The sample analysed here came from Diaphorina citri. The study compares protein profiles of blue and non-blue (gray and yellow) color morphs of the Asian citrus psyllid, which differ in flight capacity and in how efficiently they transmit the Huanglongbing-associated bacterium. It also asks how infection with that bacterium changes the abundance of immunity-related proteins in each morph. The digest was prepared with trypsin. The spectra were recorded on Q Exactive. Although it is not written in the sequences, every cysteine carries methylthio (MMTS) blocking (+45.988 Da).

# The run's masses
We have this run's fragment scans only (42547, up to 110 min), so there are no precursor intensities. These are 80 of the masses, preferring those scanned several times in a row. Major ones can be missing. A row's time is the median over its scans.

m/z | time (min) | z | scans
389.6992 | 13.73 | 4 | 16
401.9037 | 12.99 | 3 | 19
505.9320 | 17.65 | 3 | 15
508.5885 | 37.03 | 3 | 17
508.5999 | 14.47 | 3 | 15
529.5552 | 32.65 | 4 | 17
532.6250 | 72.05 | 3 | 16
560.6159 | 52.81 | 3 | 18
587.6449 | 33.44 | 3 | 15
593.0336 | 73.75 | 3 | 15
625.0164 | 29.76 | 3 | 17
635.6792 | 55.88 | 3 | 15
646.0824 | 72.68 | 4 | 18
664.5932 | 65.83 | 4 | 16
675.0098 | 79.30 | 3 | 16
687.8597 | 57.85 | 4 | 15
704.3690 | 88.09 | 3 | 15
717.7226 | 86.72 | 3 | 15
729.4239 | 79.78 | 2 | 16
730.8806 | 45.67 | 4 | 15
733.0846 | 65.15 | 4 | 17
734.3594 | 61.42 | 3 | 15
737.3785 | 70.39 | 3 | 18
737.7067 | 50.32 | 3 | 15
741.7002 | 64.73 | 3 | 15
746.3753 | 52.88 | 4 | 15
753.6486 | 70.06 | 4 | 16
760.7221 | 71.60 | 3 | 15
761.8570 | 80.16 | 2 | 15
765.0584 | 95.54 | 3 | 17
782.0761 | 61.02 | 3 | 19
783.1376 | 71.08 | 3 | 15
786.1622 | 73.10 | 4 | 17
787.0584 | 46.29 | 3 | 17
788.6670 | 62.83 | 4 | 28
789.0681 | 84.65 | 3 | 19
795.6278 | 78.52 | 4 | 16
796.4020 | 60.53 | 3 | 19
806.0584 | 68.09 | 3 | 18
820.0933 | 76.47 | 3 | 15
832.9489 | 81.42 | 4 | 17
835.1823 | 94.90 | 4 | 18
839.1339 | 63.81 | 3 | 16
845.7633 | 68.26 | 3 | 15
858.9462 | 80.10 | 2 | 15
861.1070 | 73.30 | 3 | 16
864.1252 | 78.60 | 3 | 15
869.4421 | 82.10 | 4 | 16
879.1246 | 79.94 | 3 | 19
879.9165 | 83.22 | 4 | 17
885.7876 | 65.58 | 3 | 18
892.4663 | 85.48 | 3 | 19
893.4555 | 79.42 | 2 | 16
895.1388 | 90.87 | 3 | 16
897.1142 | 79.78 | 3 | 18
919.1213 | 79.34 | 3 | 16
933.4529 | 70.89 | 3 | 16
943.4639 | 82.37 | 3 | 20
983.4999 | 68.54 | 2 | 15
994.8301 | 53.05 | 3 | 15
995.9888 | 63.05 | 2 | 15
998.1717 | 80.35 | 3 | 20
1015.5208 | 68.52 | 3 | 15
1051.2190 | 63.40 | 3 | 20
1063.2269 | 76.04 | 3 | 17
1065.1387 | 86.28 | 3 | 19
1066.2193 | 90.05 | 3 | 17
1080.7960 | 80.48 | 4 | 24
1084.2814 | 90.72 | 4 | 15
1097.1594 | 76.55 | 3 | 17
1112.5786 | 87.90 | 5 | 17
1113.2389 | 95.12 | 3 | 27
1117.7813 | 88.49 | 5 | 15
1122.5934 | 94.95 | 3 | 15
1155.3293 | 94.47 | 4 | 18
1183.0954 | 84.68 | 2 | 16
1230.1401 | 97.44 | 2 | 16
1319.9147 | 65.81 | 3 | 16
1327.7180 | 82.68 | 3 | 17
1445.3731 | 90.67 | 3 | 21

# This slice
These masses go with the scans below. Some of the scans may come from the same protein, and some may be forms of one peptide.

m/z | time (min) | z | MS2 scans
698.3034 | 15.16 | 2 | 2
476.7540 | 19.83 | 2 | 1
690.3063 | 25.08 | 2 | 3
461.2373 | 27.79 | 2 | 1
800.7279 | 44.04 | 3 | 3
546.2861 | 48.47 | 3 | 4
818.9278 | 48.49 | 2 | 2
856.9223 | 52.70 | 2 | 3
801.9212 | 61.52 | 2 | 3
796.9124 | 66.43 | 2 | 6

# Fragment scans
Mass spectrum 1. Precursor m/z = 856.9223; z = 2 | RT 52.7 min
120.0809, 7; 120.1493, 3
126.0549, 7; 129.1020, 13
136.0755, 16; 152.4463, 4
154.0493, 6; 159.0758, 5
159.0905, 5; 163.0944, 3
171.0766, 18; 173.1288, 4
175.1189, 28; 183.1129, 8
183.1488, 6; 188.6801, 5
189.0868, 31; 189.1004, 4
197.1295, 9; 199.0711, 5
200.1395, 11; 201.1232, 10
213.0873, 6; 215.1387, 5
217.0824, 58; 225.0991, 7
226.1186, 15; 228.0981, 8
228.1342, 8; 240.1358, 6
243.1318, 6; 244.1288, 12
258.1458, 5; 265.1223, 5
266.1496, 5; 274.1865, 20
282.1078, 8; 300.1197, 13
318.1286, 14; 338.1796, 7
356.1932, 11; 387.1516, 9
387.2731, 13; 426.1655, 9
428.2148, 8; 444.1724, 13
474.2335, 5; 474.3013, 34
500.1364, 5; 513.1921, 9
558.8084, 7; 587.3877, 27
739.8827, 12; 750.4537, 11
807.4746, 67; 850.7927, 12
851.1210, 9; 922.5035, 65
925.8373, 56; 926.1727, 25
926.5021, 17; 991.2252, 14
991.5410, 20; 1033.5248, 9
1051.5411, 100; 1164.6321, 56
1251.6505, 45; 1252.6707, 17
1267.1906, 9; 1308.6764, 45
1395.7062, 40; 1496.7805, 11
ID: SETSGSLEDGYLSIVR
Confidence: confident, 99%
Source protein: Annexin (LOC103505600, A0A1S3CUN8)
Assigned peaks: {"136.0755": "imm Y", "173.1288": "internal SL-CO", "175.1189": "y1", "183.1129": "internal SL-H2O", "189.0868": "a2", "199.0711": "b2-H2O", "201.1232": "internal SL", "215.1387": "internal LE-CO", "217.0824": "b2", "240.1358": "internal GSL-H2O", "243.1318": "internal LE", "258.1458": "internal GSL", "274.1865": "y2", "300.1197": "b3-H2O", "318.1286": "b3", "387.1516": "b4-H2O", "387.2731": "y3", "444.1724": "b5-H2O", "474.3013": "y4", "587.3877": "y5", "739.8827": "y14-H2O^2+", "750.4537": "y6", "807.4746": "y7", "922.5035": "y8", "1033.5248": "y9-H2O", "1051.5411": "y9", "1164.6321": "y10", "1251.6505": "y11", "1308.6764": "y12", "1395.7062": "y13", "1496.7805": "y14"}

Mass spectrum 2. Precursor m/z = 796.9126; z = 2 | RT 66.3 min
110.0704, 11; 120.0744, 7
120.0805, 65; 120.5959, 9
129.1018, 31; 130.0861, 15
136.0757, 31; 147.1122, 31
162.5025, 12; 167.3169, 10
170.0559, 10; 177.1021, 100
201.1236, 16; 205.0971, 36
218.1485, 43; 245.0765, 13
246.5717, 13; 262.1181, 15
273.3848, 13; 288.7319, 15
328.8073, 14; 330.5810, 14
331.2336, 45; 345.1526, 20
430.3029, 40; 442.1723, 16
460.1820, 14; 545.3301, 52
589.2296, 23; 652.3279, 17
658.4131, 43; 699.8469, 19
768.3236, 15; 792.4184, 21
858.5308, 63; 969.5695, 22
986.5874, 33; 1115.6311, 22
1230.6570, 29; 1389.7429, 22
ID: GFGTDEQSIIDVLAK
Confidence: confident, 99%
Source protein: a variant or close relative of Annexin (LOC103505600, A0A1S3CUN8)
Assigned peaks: {"120.0805": "imm F", "129.1018": "y1-H2O", "130.0861": "y1-NH3", "147.1122": "y1", "177.1021": "a2", "201.1236": "y2-NH3", "205.0971": "b2", "218.1485": "y2", "245.0765": "internal DE", "262.1181": "b3", "331.2336": "y3", "345.1526": "b4-H2O", "430.3029": "y4", "460.1820": "b5-H2O", "545.3301": "y5", "589.2296": "b6-H2O", "658.4131": "y6", "858.5308": "y8", "969.5695": "y9-NH3", "986.5874": "y9", "1115.6311": "y10", "1230.6570": "y11"}

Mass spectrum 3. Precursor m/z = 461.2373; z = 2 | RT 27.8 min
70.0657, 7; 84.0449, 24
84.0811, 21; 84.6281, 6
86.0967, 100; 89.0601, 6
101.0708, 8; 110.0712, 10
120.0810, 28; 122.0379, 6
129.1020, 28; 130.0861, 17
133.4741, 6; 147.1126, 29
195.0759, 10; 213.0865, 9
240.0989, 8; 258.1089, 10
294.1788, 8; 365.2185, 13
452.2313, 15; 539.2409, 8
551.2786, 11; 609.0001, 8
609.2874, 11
ID: QEIADAFK
Confidence: confident, 99%
Source protein: Annexin (LOC103505600, A0A1S3CUN8)
Assigned peaks: {"84.0449": "imm E-H2O", "84.0811": "imm K-NH3", "86.0967": "imm L/I", "101.0708": "a1", "120.0810": "imm F", "129.1020": "y1-H2O", "130.0861": "y1-NH3", "147.1126": "y1", "240.0989": "b2-H2O", "258.1089": "b2", "294.1788": "y2", "365.2185": "y3", "452.2313": "parent-H2O^2+", "539.2409": "b5-H2O", "551.2786": "y5"}

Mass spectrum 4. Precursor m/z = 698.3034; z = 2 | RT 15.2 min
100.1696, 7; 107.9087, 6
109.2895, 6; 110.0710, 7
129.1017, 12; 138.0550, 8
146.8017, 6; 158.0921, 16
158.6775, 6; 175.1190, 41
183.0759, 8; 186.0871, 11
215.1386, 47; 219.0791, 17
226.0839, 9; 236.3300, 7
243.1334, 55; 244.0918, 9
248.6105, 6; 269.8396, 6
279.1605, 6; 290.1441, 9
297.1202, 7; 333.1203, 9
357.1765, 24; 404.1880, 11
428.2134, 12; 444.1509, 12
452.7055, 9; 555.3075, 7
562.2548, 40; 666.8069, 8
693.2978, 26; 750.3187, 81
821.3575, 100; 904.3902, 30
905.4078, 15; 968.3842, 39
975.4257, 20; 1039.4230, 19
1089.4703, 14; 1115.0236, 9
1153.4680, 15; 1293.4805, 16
ID: LENAM[+15.9949]AGMGTNDR
Confidence: confident, 99%
Source protein: Annexin (LOC103505600, A0A1S3CUN8)
Assigned peaks: {"158.0921": "y1-NH3", "175.1190": "y1", "186.0871": "internal NA", "215.1386": "a2", "219.0791": "internal AM[+15.9949]", "226.0839": "internal EN-H2O", "243.1334": "b2", "244.0918": "internal EN", "290.1441": "y2", "333.1203": "internal NAM[+15.9949]", "357.1765": "b3", "404.1880": "y3", "428.2134": "b4", "562.2548": "y5", "693.2978": "y6", "750.3187": "y7", "821.3575": "y8", "904.3902": "y9-CH4SO", "968.3842": "y9", "975.4257": "y10-CH4SO", "1039.4230": "y10", "1089.4703": "y11-CH4SO", "1153.4680": "y11"}

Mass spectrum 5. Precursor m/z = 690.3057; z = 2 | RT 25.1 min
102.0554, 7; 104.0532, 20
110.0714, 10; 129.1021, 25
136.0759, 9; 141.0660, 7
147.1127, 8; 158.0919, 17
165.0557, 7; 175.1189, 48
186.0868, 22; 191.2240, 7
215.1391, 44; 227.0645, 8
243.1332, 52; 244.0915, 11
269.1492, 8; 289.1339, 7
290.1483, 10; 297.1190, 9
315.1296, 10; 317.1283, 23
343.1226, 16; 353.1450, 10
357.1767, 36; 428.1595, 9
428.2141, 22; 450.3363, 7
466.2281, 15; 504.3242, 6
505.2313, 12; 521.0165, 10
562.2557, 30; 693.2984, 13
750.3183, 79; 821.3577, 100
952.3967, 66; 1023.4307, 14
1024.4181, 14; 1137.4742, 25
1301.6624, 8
Compared with scan 4, the neutral mass is about 16.00 Da lighter. The peaks in common include that scan's b3, b4, y1, y2, y5, y6, y7 and y8. Shifted by that mass: that scan's y9 to 952.3967, y10 to 1023.4307, y11 to 1137.4742.
ID: LENAMAGMGTNDR
Confidence: confident, 99%
Source protein: Annexin (LOC103505600, A0A1S3CUN8)
Assigned peaks: {"102.0554": "imm E", "104.0532": "imm M", "158.0919": "y1-NH3", "175.1189": "y1", "186.0868": "internal NA", "215.1391": "a2", "243.1332": "b2", "244.0915": "internal EN", "290.1483": "y2", "297.1190": "internal ENA-H2O", "315.1296": "internal ENA", "317.1283": "internal NAM", "357.1767": "b3", "428.2141": "b4", "505.2313": "y4", "562.2557": "y5", "693.2984": "y6", "750.3183": "y7", "821.3577": "y8", "952.3967": "y9", "1023.4307": "y10", "1137.4742": "y11"}

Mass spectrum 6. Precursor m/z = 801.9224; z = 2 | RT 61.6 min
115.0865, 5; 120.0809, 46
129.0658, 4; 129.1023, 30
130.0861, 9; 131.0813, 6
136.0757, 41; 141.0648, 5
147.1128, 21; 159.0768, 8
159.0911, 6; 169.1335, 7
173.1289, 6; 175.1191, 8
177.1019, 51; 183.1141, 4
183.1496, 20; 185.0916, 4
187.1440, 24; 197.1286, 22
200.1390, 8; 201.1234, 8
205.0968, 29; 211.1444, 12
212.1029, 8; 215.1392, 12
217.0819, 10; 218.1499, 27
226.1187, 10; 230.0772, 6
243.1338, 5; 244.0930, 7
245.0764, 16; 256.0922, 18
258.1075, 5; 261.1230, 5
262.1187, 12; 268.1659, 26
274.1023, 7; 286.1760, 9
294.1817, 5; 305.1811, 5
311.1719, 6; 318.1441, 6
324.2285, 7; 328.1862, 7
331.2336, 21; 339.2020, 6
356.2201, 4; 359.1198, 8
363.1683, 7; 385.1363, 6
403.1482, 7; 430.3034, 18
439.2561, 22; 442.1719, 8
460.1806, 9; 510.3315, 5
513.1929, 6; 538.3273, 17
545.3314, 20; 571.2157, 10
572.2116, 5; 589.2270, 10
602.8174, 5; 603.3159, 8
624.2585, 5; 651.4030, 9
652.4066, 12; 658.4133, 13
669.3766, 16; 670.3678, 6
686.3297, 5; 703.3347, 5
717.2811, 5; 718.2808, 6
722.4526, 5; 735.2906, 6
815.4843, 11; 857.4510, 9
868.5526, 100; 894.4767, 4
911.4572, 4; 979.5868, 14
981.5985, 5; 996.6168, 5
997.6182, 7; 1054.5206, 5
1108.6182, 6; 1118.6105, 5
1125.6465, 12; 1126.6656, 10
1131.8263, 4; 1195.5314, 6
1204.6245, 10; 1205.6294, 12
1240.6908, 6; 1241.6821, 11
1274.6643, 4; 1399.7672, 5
ID: GFGTDEQPIIDVLAK
Confidence: confident, 99%
Source protein: Annexin (LOC103505600, A0A1S3CUN8)
Assigned peaks: {"120.0809": "imm F", "129.1023": "y1-H2O", "130.0861": "y1-NH3", "147.1128": "y1", "177.1019": "a2", "200.1390": "y2-H2O", "201.1234": "y2-NH3", "205.0968": "b2", "218.1499": "y2", "256.0922": "internal GTD-H2O", "262.1187": "b3", "274.1023": "internal GTD", "324.2285": "internal PII", "328.1862": "internal IDV", "331.2336": "y3", "339.2020": "internal QPI", "363.1683": "b4", "403.1482": "internal GTDE", "430.3034": "y4", "439.2561": "internal PIID", "460.1806": "b5-H2O", "538.3273": "internal PIIDV", "545.3314": "y5", "589.2270": "b6-H2O", "651.4030": "internal PIIDVL", "658.4133": "y6", "717.2811": "b7-H2O", "735.2906": "b7", "868.5526": "y8", "979.5868": "y9-NH3", "996.6168": "y9", "1108.6182": "y10-NH3", "1125.6465": "y10", "1240.6908": "y11"}

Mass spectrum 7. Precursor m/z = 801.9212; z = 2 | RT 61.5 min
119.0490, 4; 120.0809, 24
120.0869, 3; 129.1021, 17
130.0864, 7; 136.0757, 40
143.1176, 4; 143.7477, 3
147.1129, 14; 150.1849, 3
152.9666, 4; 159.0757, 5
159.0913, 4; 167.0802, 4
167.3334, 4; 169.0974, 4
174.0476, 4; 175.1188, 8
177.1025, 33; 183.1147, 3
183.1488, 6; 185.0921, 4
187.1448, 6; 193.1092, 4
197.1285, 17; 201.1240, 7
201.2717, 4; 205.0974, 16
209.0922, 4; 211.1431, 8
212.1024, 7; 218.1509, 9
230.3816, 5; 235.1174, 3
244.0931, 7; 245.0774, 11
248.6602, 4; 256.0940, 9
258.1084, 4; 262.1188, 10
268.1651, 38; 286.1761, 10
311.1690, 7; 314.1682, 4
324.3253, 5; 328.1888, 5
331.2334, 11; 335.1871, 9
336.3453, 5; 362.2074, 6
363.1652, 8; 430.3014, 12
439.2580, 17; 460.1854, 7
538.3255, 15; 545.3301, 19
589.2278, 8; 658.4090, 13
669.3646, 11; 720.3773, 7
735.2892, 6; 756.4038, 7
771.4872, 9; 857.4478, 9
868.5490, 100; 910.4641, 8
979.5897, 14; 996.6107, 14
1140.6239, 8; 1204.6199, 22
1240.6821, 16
Same precursor as scan 6 and at about the same time. Shared peaks include that scan's y2, y3, y4, y5, y6, y8, y9 and y11.
ID: GFGTDEQPIIDVLAK
Confidence: confident, 99%
Source protein: Annexin (LOC103505600, A0A1S3CUN8)
Assigned peaks: {"120.0809": "imm F", "129.1021": "y1-H2O", "130.0864": "y1-NH3", "147.1129": "y1", "159.0757": "internal GT", "177.1025": "a2", "183.1488": "internal PI-CO", "201.1240": "y2-NH3", "205.0974": "b2", "211.1431": "internal PI", "218.1509": "y2", "245.0774": "internal DE", "258.1084": "internal EQ", "262.1188": "b3", "328.1888": "internal IDV", "331.2334": "y3", "363.1652": "b4", "430.3014": "y4", "439.2580": "internal PIID", "460.1854": "b5-H2O", "538.3255": "internal PIIDV", "545.3301": "y5", "589.2278": "b6-H2O", "658.4090": "y6", "735.2892": "b7", "771.4872": "y7", "868.5490": "y8", "979.5897": "y9-NH3", "996.6107": "y9", "1240.6821": "y11"}

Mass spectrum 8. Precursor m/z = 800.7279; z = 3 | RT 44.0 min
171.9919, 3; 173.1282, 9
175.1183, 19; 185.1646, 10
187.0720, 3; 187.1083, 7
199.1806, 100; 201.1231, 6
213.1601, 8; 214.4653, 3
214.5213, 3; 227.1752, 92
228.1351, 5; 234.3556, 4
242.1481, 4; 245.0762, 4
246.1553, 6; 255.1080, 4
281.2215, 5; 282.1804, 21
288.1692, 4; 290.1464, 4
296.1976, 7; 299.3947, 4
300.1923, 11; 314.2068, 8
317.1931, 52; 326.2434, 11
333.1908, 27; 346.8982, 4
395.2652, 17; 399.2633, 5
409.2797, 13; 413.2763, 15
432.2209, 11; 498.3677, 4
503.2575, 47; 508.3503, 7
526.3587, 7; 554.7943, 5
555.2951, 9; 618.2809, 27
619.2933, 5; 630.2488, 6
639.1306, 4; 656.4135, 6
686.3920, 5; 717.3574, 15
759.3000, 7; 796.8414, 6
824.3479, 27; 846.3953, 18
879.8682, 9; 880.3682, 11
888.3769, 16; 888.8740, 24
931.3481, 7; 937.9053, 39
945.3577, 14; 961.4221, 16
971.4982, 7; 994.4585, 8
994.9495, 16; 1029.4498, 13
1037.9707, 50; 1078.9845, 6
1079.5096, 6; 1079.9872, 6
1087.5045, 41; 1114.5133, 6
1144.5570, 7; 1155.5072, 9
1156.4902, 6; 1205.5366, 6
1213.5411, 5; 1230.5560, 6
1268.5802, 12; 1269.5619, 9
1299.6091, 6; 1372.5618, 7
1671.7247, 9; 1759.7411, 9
ID: LLVSLVQGNRDEDDEVDADAAR
Confidence: confident, 99%
Source protein: Annexin (LOC103505600, A0A1S3CUN8)
Assigned peaks: {"173.1282": "internal SL-CO", "175.1183": "y1", "185.1646": "internal LV-CO", "187.0720": "internal DA", "187.1083": "internal VS", "199.1806": "a2", "201.1231": "internal SL", "213.1601": "internal LV", "227.1752": "b2", "228.1351": "internal VQ", "245.0762": "internal DE", "246.1553": "y2", "282.1804": "internal LVS-H2O", "300.1923": "internal LVS", "317.1931": "y3", "326.2434": "b3", "395.2652": "b4-H2O", "399.2633": "internal VSLV", "413.2763": "b4", "432.2209": "y4", "498.3677": "a5", "503.2575": "y5", "508.3503": "b5-H2O", "526.3587": "b5", "618.2809": "y6", "717.3574": "y7", "824.3479": "y15^2+", "846.3953": "y8", "879.8682": "y16-NH3^2+", "880.3682": "y16-NH3^2+ iso1", "888.3769": "y16^2+", "888.8740": "y16^2+ iso1", "937.9053": "y17^2+", "961.4221": "y9", "994.4585": "y18^2+", "1029.4498": "y19-NH3^2+", "1037.9707": "y19^2+", "1078.9845": "y20-NH3^2+", "1087.5045": "y20^2+"}

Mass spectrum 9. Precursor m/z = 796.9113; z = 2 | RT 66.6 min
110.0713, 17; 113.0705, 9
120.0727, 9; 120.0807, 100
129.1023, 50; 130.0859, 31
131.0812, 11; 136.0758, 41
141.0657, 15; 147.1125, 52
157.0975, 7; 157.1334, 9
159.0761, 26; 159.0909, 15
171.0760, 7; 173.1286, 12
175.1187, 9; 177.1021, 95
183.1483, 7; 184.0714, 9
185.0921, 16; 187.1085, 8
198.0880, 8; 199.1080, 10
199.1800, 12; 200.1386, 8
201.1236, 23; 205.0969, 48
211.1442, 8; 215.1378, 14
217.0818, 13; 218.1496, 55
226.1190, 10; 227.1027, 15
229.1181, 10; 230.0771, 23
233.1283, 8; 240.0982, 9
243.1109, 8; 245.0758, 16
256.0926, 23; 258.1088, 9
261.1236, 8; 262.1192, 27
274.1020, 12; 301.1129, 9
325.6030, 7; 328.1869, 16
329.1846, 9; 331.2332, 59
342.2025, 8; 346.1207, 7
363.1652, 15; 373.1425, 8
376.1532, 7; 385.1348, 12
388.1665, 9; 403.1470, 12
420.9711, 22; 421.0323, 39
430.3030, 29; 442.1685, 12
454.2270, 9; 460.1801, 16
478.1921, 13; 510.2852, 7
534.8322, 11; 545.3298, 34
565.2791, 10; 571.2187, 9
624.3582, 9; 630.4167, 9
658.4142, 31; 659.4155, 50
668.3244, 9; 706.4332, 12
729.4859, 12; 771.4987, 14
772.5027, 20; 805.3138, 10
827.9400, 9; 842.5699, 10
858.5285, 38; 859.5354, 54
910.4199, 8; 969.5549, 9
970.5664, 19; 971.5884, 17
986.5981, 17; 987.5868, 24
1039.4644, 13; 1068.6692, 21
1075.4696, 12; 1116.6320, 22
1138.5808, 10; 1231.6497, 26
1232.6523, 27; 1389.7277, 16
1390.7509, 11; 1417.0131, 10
Same precursor as scan 2 and at about the same time. Recurring here: scan 2's y1, y2, y3, y4, y5, y6, y8 and y9.
ID: GFGTDEQSIIDVLAK
Confidence: confident, 99%
Source protein: a variant or close relative of Annexin (LOC103505600, A0A1S3CUN8)
Assigned peaks: {"120.0807": "imm F", "129.1023": "y1-H2O", "130.0859": "y1-NH3", "147.1125": "y1", "177.1021": "a2", "200.1386": "y2-H2O", "201.1236": "y2-NH3", "205.0969": "b2", "218.1496": "y2", "256.0926": "internal GTD-H2O", "262.1192": "b3", "274.1020": "internal GTD", "328.1869": "internal IDV", "331.2332": "y3", "342.2025": "internal IID", "363.1652": "b4", "403.1470": "internal GTDE", "430.3030": "y4", "460.1801": "b5-H2O", "478.1921": "b5", "545.3298": "y5", "658.4142": "y6", "771.4987": "y7", "858.5285": "y8", "969.5549": "y9-NH3", "986.5981": "y9"}

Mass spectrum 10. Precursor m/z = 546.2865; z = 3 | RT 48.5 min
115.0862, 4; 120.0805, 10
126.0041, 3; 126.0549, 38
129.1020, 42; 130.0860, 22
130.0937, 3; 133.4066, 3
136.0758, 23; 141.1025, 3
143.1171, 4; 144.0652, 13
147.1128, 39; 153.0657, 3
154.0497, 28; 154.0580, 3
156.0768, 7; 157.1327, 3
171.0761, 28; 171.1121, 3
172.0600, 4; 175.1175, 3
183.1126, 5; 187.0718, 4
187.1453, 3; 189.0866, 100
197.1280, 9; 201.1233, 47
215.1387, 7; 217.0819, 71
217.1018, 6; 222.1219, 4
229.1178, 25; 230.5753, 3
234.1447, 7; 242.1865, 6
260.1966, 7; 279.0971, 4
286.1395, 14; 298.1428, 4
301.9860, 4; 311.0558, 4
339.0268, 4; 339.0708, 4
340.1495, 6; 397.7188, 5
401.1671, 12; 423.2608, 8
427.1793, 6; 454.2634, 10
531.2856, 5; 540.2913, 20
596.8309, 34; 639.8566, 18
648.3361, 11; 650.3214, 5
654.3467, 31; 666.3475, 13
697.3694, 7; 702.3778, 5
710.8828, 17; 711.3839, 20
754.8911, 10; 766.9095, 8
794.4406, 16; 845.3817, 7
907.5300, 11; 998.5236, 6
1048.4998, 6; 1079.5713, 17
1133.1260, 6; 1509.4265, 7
ID: SEIDLGDIKQDYLK
Confidence: confident, 99%
Source protein: Annexin (LOC103505600, A0A1S3CUN8)
Assigned peaks: {"129.1020": "y1-H2O", "130.0860": "y1-NH3", "136.0758": "imm Y", "143.1171": "internal LG-CO", "147.1128": "y1", "171.1121": "internal LG", "189.0866": "a2", "201.1233": "internal ID-CO", "217.0819": "b2", "229.1178": "internal ID", "242.1865": "y2-H2O", "260.1966": "y2", "279.0971": "internal DY", "286.1395": "internal DLG", "397.7188": "y6^2+", "401.1671": "internal DLGD", "423.2608": "y3", "427.1793": "b4-H2O", "454.2634": "y7^2+", "531.2856": "y9-H2O^2+", "540.2913": "y9^2+", "596.8309": "y10^2+", "648.3361": "y5-H2O", "654.3467": "y11^2+", "666.3475": "y5", "702.3778": "y12-NH3^2+", "710.8828": "y12^2+", "711.3839": "y12^2+ iso1", "794.4406": "y6", "907.5300": "y7", "1079.5713": "y9"}

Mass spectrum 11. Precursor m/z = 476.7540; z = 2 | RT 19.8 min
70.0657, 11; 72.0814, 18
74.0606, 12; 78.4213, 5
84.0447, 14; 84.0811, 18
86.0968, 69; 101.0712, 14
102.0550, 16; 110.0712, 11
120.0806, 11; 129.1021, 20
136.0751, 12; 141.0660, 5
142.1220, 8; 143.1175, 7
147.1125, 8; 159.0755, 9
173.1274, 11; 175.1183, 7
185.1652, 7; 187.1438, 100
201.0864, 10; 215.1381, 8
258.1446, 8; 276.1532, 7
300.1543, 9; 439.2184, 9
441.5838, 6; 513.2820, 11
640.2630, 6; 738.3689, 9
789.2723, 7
ID: TIAEVYEK
Confidence: confident, 99%
Source protein: Annexin (LOC103505600, A0A1S3CUN8)
Assigned peaks: {"72.0814": "imm V", "74.0606": "a1", "84.0447": "imm E-H2O", "84.0811": "imm K-NH3", "86.0968": "imm L/I", "102.0550": "imm E", "129.1021": "y1-H2O", "136.0751": "imm Y", "147.1125": "y1", "187.1438": "a2", "201.0864": "internal AE", "215.1381": "b2", "258.1446": "y2-H2O", "276.1532": "y2", "300.1543": "internal AEV", "439.2184": "y3", "738.3689": "y6"}

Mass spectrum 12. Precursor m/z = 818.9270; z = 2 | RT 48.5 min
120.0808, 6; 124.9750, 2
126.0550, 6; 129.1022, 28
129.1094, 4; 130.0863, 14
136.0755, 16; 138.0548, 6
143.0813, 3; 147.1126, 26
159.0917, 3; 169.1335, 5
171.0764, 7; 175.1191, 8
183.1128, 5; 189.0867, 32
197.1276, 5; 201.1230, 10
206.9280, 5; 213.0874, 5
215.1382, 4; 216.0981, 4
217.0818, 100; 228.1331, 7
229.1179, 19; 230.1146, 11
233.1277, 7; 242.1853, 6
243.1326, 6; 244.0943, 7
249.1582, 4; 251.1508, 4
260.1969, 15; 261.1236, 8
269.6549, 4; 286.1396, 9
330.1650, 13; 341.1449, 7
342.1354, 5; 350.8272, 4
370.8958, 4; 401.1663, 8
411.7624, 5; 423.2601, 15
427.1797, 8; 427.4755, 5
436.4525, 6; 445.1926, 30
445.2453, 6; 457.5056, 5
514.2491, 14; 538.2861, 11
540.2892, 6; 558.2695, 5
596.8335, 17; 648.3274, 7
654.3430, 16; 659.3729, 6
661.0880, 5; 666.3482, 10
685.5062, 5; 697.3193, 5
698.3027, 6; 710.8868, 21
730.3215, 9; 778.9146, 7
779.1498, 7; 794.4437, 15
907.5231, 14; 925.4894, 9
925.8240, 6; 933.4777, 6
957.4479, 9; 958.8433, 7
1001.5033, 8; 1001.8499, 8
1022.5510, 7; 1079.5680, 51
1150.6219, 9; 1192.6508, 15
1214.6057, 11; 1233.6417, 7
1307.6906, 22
Same neutral mass as scan 10, at another charge and at about the same time. Recurring here: that scan's y5, y6, y7, y9, y9^2+, y10^2+, y11^2+ and y12^2+.
ID: SEIDLGDIKQDYLK
Confidence: confident, 99%
Source protein: Annexin (LOC103505600, A0A1S3CUN8)
Assigned peaks: {"129.1022": "y1-H2O", "130.0863": "y1-NH3", "136.0755": "imm Y", "147.1126": "y1", "189.0867": "a2", "201.1230": "internal ID-CO", "215.1382": "internal EI-CO", "216.0981": "internal QD-CO", "217.0818": "b2", "229.1179": "internal ID", "242.1853": "y2-H2O", "243.1326": "internal EI", "244.0943": "internal QD", "260.1969": "y2", "286.1396": "internal DLG", "330.1650": "b3", "401.1663": "internal DLGD", "423.2601": "y3", "427.1797": "b4-H2O", "445.1926": "b4", "538.2861": "y4", "540.2892": "y9^2+", "558.2695": "b5", "596.8335": "y10^2+", "648.3274": "y5-H2O", "654.3430": "y11^2+", "666.3482": "y5", "710.8868": "y12^2+", "730.3215": "b7", "794.4437": "y6", "907.5231": "y7", "1022.5510": "y8", "1079.5680": "y9", "1192.6508": "y10", "1307.6906": "y11"}

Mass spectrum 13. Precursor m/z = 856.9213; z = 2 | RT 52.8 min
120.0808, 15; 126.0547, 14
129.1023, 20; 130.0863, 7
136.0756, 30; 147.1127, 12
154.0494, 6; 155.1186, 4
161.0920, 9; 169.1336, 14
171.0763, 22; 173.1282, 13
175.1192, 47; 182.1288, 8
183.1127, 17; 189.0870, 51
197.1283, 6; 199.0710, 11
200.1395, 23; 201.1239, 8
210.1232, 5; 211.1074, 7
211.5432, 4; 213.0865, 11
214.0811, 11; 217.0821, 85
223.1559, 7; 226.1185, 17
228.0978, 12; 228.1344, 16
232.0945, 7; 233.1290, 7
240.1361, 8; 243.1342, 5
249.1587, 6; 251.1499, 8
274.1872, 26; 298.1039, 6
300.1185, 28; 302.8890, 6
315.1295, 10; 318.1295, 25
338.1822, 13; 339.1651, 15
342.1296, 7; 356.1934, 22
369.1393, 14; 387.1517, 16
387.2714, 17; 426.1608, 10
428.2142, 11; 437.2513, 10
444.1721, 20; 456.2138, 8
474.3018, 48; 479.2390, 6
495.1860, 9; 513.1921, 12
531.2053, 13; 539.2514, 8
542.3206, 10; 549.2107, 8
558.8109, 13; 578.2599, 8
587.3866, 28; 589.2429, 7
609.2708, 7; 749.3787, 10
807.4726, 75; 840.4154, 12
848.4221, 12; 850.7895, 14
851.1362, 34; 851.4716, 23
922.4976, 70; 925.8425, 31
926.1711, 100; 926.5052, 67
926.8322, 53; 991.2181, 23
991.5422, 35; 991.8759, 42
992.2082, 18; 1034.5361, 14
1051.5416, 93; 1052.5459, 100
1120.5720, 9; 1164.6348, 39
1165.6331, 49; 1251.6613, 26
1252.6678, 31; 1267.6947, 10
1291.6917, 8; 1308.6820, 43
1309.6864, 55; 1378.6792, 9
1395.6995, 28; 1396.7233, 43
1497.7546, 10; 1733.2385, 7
The same precursor as scan 1 and at about the same time. Shared peaks include scan 1's y5, y7, y8, y9, y10, y11, y12 and y13.
ID: SETSGSLEDGYLSIVR
Confidence: confident, 99%
Source protein: Annexin (LOC103505600, A0A1S3CUN8)
Assigned peaks: {"136.0756": "imm Y", "175.1192": "y1", "189.0870": "a2", "199.0710": "b2-H2O", "214.0811": "internal SGS-H2O", "217.0821": "b2", "232.0945": "internal SGS", "274.1872": "y2", "300.1185": "b3-H2O", "318.1295": "b3", "387.1517": "b4-H2O", "387.2714": "y3", "444.1721": "b5-H2O", "474.3018": "y4", "531.2053": "b6-H2O", "549.2107": "b6", "587.3866": "y5", "807.4726": "y7", "922.4976": "y8", "1051.5416": "y9", "1052.5459": "y9 iso1", "1164.6348": "y10", "1165.6331": "y10 iso1", "1251.6613": "y11", "1252.6678": "y11 iso1", "1308.6820": "y12", "1309.6864": "y12 iso1", "1378.6792": "y13-NH3", "1395.6995": "y13"}

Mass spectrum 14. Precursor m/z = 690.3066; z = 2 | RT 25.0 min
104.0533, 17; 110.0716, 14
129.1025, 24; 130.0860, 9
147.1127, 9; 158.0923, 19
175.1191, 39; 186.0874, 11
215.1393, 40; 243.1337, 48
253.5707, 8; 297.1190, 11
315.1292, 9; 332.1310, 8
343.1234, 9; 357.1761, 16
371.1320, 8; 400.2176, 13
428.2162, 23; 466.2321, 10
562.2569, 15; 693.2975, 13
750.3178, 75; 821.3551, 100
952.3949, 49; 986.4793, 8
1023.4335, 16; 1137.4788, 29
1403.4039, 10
The same precursor as scan 5 and at about the same time. The peaks in common include scan 5's y1, y5, y6, y7, y8, y9, y10 and y11.
ID: LENAMAGMGTNDR
Confidence: confident, 99%
Source protein: Annexin (LOC103505600, A0A1S3CUN8)
Assigned peaks: {"104.0533": "imm M", "158.0923": "y1-NH3", "175.1191": "y1", "186.0874": "internal NA", "215.1393": "a2", "243.1337": "b2", "297.1190": "internal ENA-H2O", "315.1292": "internal ENA", "357.1761": "b3", "400.2176": "a4", "428.2162": "b4", "562.2569": "y5", "693.2975": "y6", "750.3178": "y7", "821.3551": "y8", "952.3949": "y9", "1023.4335": "y10", "1137.4788": "y11"}

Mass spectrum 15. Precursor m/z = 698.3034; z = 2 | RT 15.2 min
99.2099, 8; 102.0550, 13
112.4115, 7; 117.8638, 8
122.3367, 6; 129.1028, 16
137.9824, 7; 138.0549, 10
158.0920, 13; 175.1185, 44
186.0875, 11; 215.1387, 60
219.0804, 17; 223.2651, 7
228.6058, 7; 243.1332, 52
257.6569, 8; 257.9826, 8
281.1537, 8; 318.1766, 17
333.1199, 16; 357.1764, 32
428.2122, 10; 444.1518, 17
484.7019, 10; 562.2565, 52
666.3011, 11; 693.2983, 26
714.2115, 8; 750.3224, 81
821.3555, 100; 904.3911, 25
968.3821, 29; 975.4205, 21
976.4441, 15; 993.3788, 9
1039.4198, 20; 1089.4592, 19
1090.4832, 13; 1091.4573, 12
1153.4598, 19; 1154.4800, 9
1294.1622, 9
Same precursor as scan 4 and at about the same time. Recurring here: that scan's y1, y5, y6, y7, y8, y9, y10 and y11.
ID: LENAM[+15.9949]AGMGTNDR
Confidence: confident, 99%
Source protein: Annexin (LOC103505600, A0A1S3CUN8)
Assigned peaks: {"102.0550": "imm E", "158.0920": "y1-NH3", "175.1185": "y1", "186.0875": "internal NA", "215.1387": "a2", "219.0804": "internal AM[+15.9949]", "243.1332": "b2", "333.1199": "internal NAM[+15.9949]", "357.1764": "b3", "428.2122": "b4", "484.7019": "y9^2+", "562.2565": "y5", "666.3011": "parent-CH4SO^2+", "693.2983": "y6", "750.3224": "y7", "821.3555": "y8", "904.3911": "y9-CH4SO", "968.3821": "y9", "1039.4198": "y10", "1153.4598": "y11"}

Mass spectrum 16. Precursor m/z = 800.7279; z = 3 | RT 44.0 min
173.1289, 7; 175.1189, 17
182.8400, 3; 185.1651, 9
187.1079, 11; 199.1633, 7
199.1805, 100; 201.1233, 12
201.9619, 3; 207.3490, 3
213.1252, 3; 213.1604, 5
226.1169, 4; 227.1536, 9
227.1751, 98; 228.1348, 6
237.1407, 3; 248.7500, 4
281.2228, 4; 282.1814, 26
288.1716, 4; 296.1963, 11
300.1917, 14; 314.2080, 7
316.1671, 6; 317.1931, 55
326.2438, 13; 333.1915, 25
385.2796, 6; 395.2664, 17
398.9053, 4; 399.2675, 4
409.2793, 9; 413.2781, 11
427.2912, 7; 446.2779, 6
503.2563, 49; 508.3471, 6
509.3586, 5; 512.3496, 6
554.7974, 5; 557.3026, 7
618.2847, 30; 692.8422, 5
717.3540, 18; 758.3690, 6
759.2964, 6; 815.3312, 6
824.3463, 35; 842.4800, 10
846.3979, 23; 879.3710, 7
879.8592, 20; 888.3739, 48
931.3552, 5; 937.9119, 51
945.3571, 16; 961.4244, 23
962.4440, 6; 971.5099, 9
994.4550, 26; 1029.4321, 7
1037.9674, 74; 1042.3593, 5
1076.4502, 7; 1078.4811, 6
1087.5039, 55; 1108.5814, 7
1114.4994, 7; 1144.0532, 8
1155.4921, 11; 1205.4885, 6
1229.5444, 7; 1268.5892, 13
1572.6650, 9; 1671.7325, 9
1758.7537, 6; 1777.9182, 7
The same precursor as scan 8 and at about the same time. The peaks in common include that scan's y8, y9, y15^2+, y16^2+, y17^2+, y18^2+, y19^2+ and y20^2+.
ID: LLVSLVQGNRDEDDEVDADAAR
Confidence: confident, 99%
Source protein: Annexin (LOC103505600, A0A1S3CUN8)
Assigned peaks: {"173.1289": "internal SL-CO", "175.1189": "y1", "185.1651": "internal LV-CO", "187.1079": "internal VS", "199.1805": "a2", "201.1233": "internal SL", "213.1604": "internal LV", "227.1751": "b2", "228.1348": "internal VQ", "282.1814": "internal LVS-H2O", "300.1917": "internal LVS", "317.1931": "y3", "326.2438": "b3", "385.2796": "a4", "395.2664": "b4-H2O", "413.2781": "b4", "503.2563": "y5", "508.3471": "b5-H2O", "618.2847": "y6", "717.3540": "y7", "824.3463": "y15^2+", "846.3979": "y8", "879.3710": "y16-H2O^2+", "879.8592": "y16-NH3^2+", "888.3739": "y16^2+", "937.9119": "y17^2+", "961.4244": "y9", "994.4550": "y18^2+", "1037.9674": "y19^2+", "1076.4502": "y10", "1087.5039": "y20^2+", "1144.0532": "y21^2+", "1205.4885": "y11", "1572.6650": "y14-H2O"}

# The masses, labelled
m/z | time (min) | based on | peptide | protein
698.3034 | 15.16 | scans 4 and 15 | LENAM[+15.9949]AGMGTNDR | Annexin (A0A1S3CUN8)
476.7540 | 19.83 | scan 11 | TIAEVYEK | Annexin (A0A1S3CUN8)
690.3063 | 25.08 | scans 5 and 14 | LENAMAGMGTNDR | Annexin (A0A1S3CUN8)
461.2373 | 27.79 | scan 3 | QEIADAFK | Annexin (A0A1S3CUN8)
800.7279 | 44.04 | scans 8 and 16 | LLVSLVQGNRDEDDEVDADAAR | Annexin (A0A1S3CUN8)
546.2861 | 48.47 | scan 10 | SEIDLGDIKQDYLK | Annexin (A0A1S3CUN8)
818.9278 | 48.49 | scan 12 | SEIDLGDIKQDYLK | Annexin (A0A1S3CUN8)
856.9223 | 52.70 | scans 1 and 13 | SETSGSLEDGYLSIVR | Annexin (A0A1S3CUN8)
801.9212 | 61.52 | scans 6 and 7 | GFGTDEQPIIDVLAK | Annexin (A0A1S3CUN8)
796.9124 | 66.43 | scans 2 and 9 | GFGTDEQSIIDVLAK | a variant or close relative of Annexin (A0A1S3CUN8)

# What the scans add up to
- Scans 1, 2, 3, 4, 5, 6, 7, 8, 9, 10, 11, 12, 13, 14, 15 and 16: 8 peptides of Annexin (LOC103505600, A0A1S3CUN8) or of its close relatives.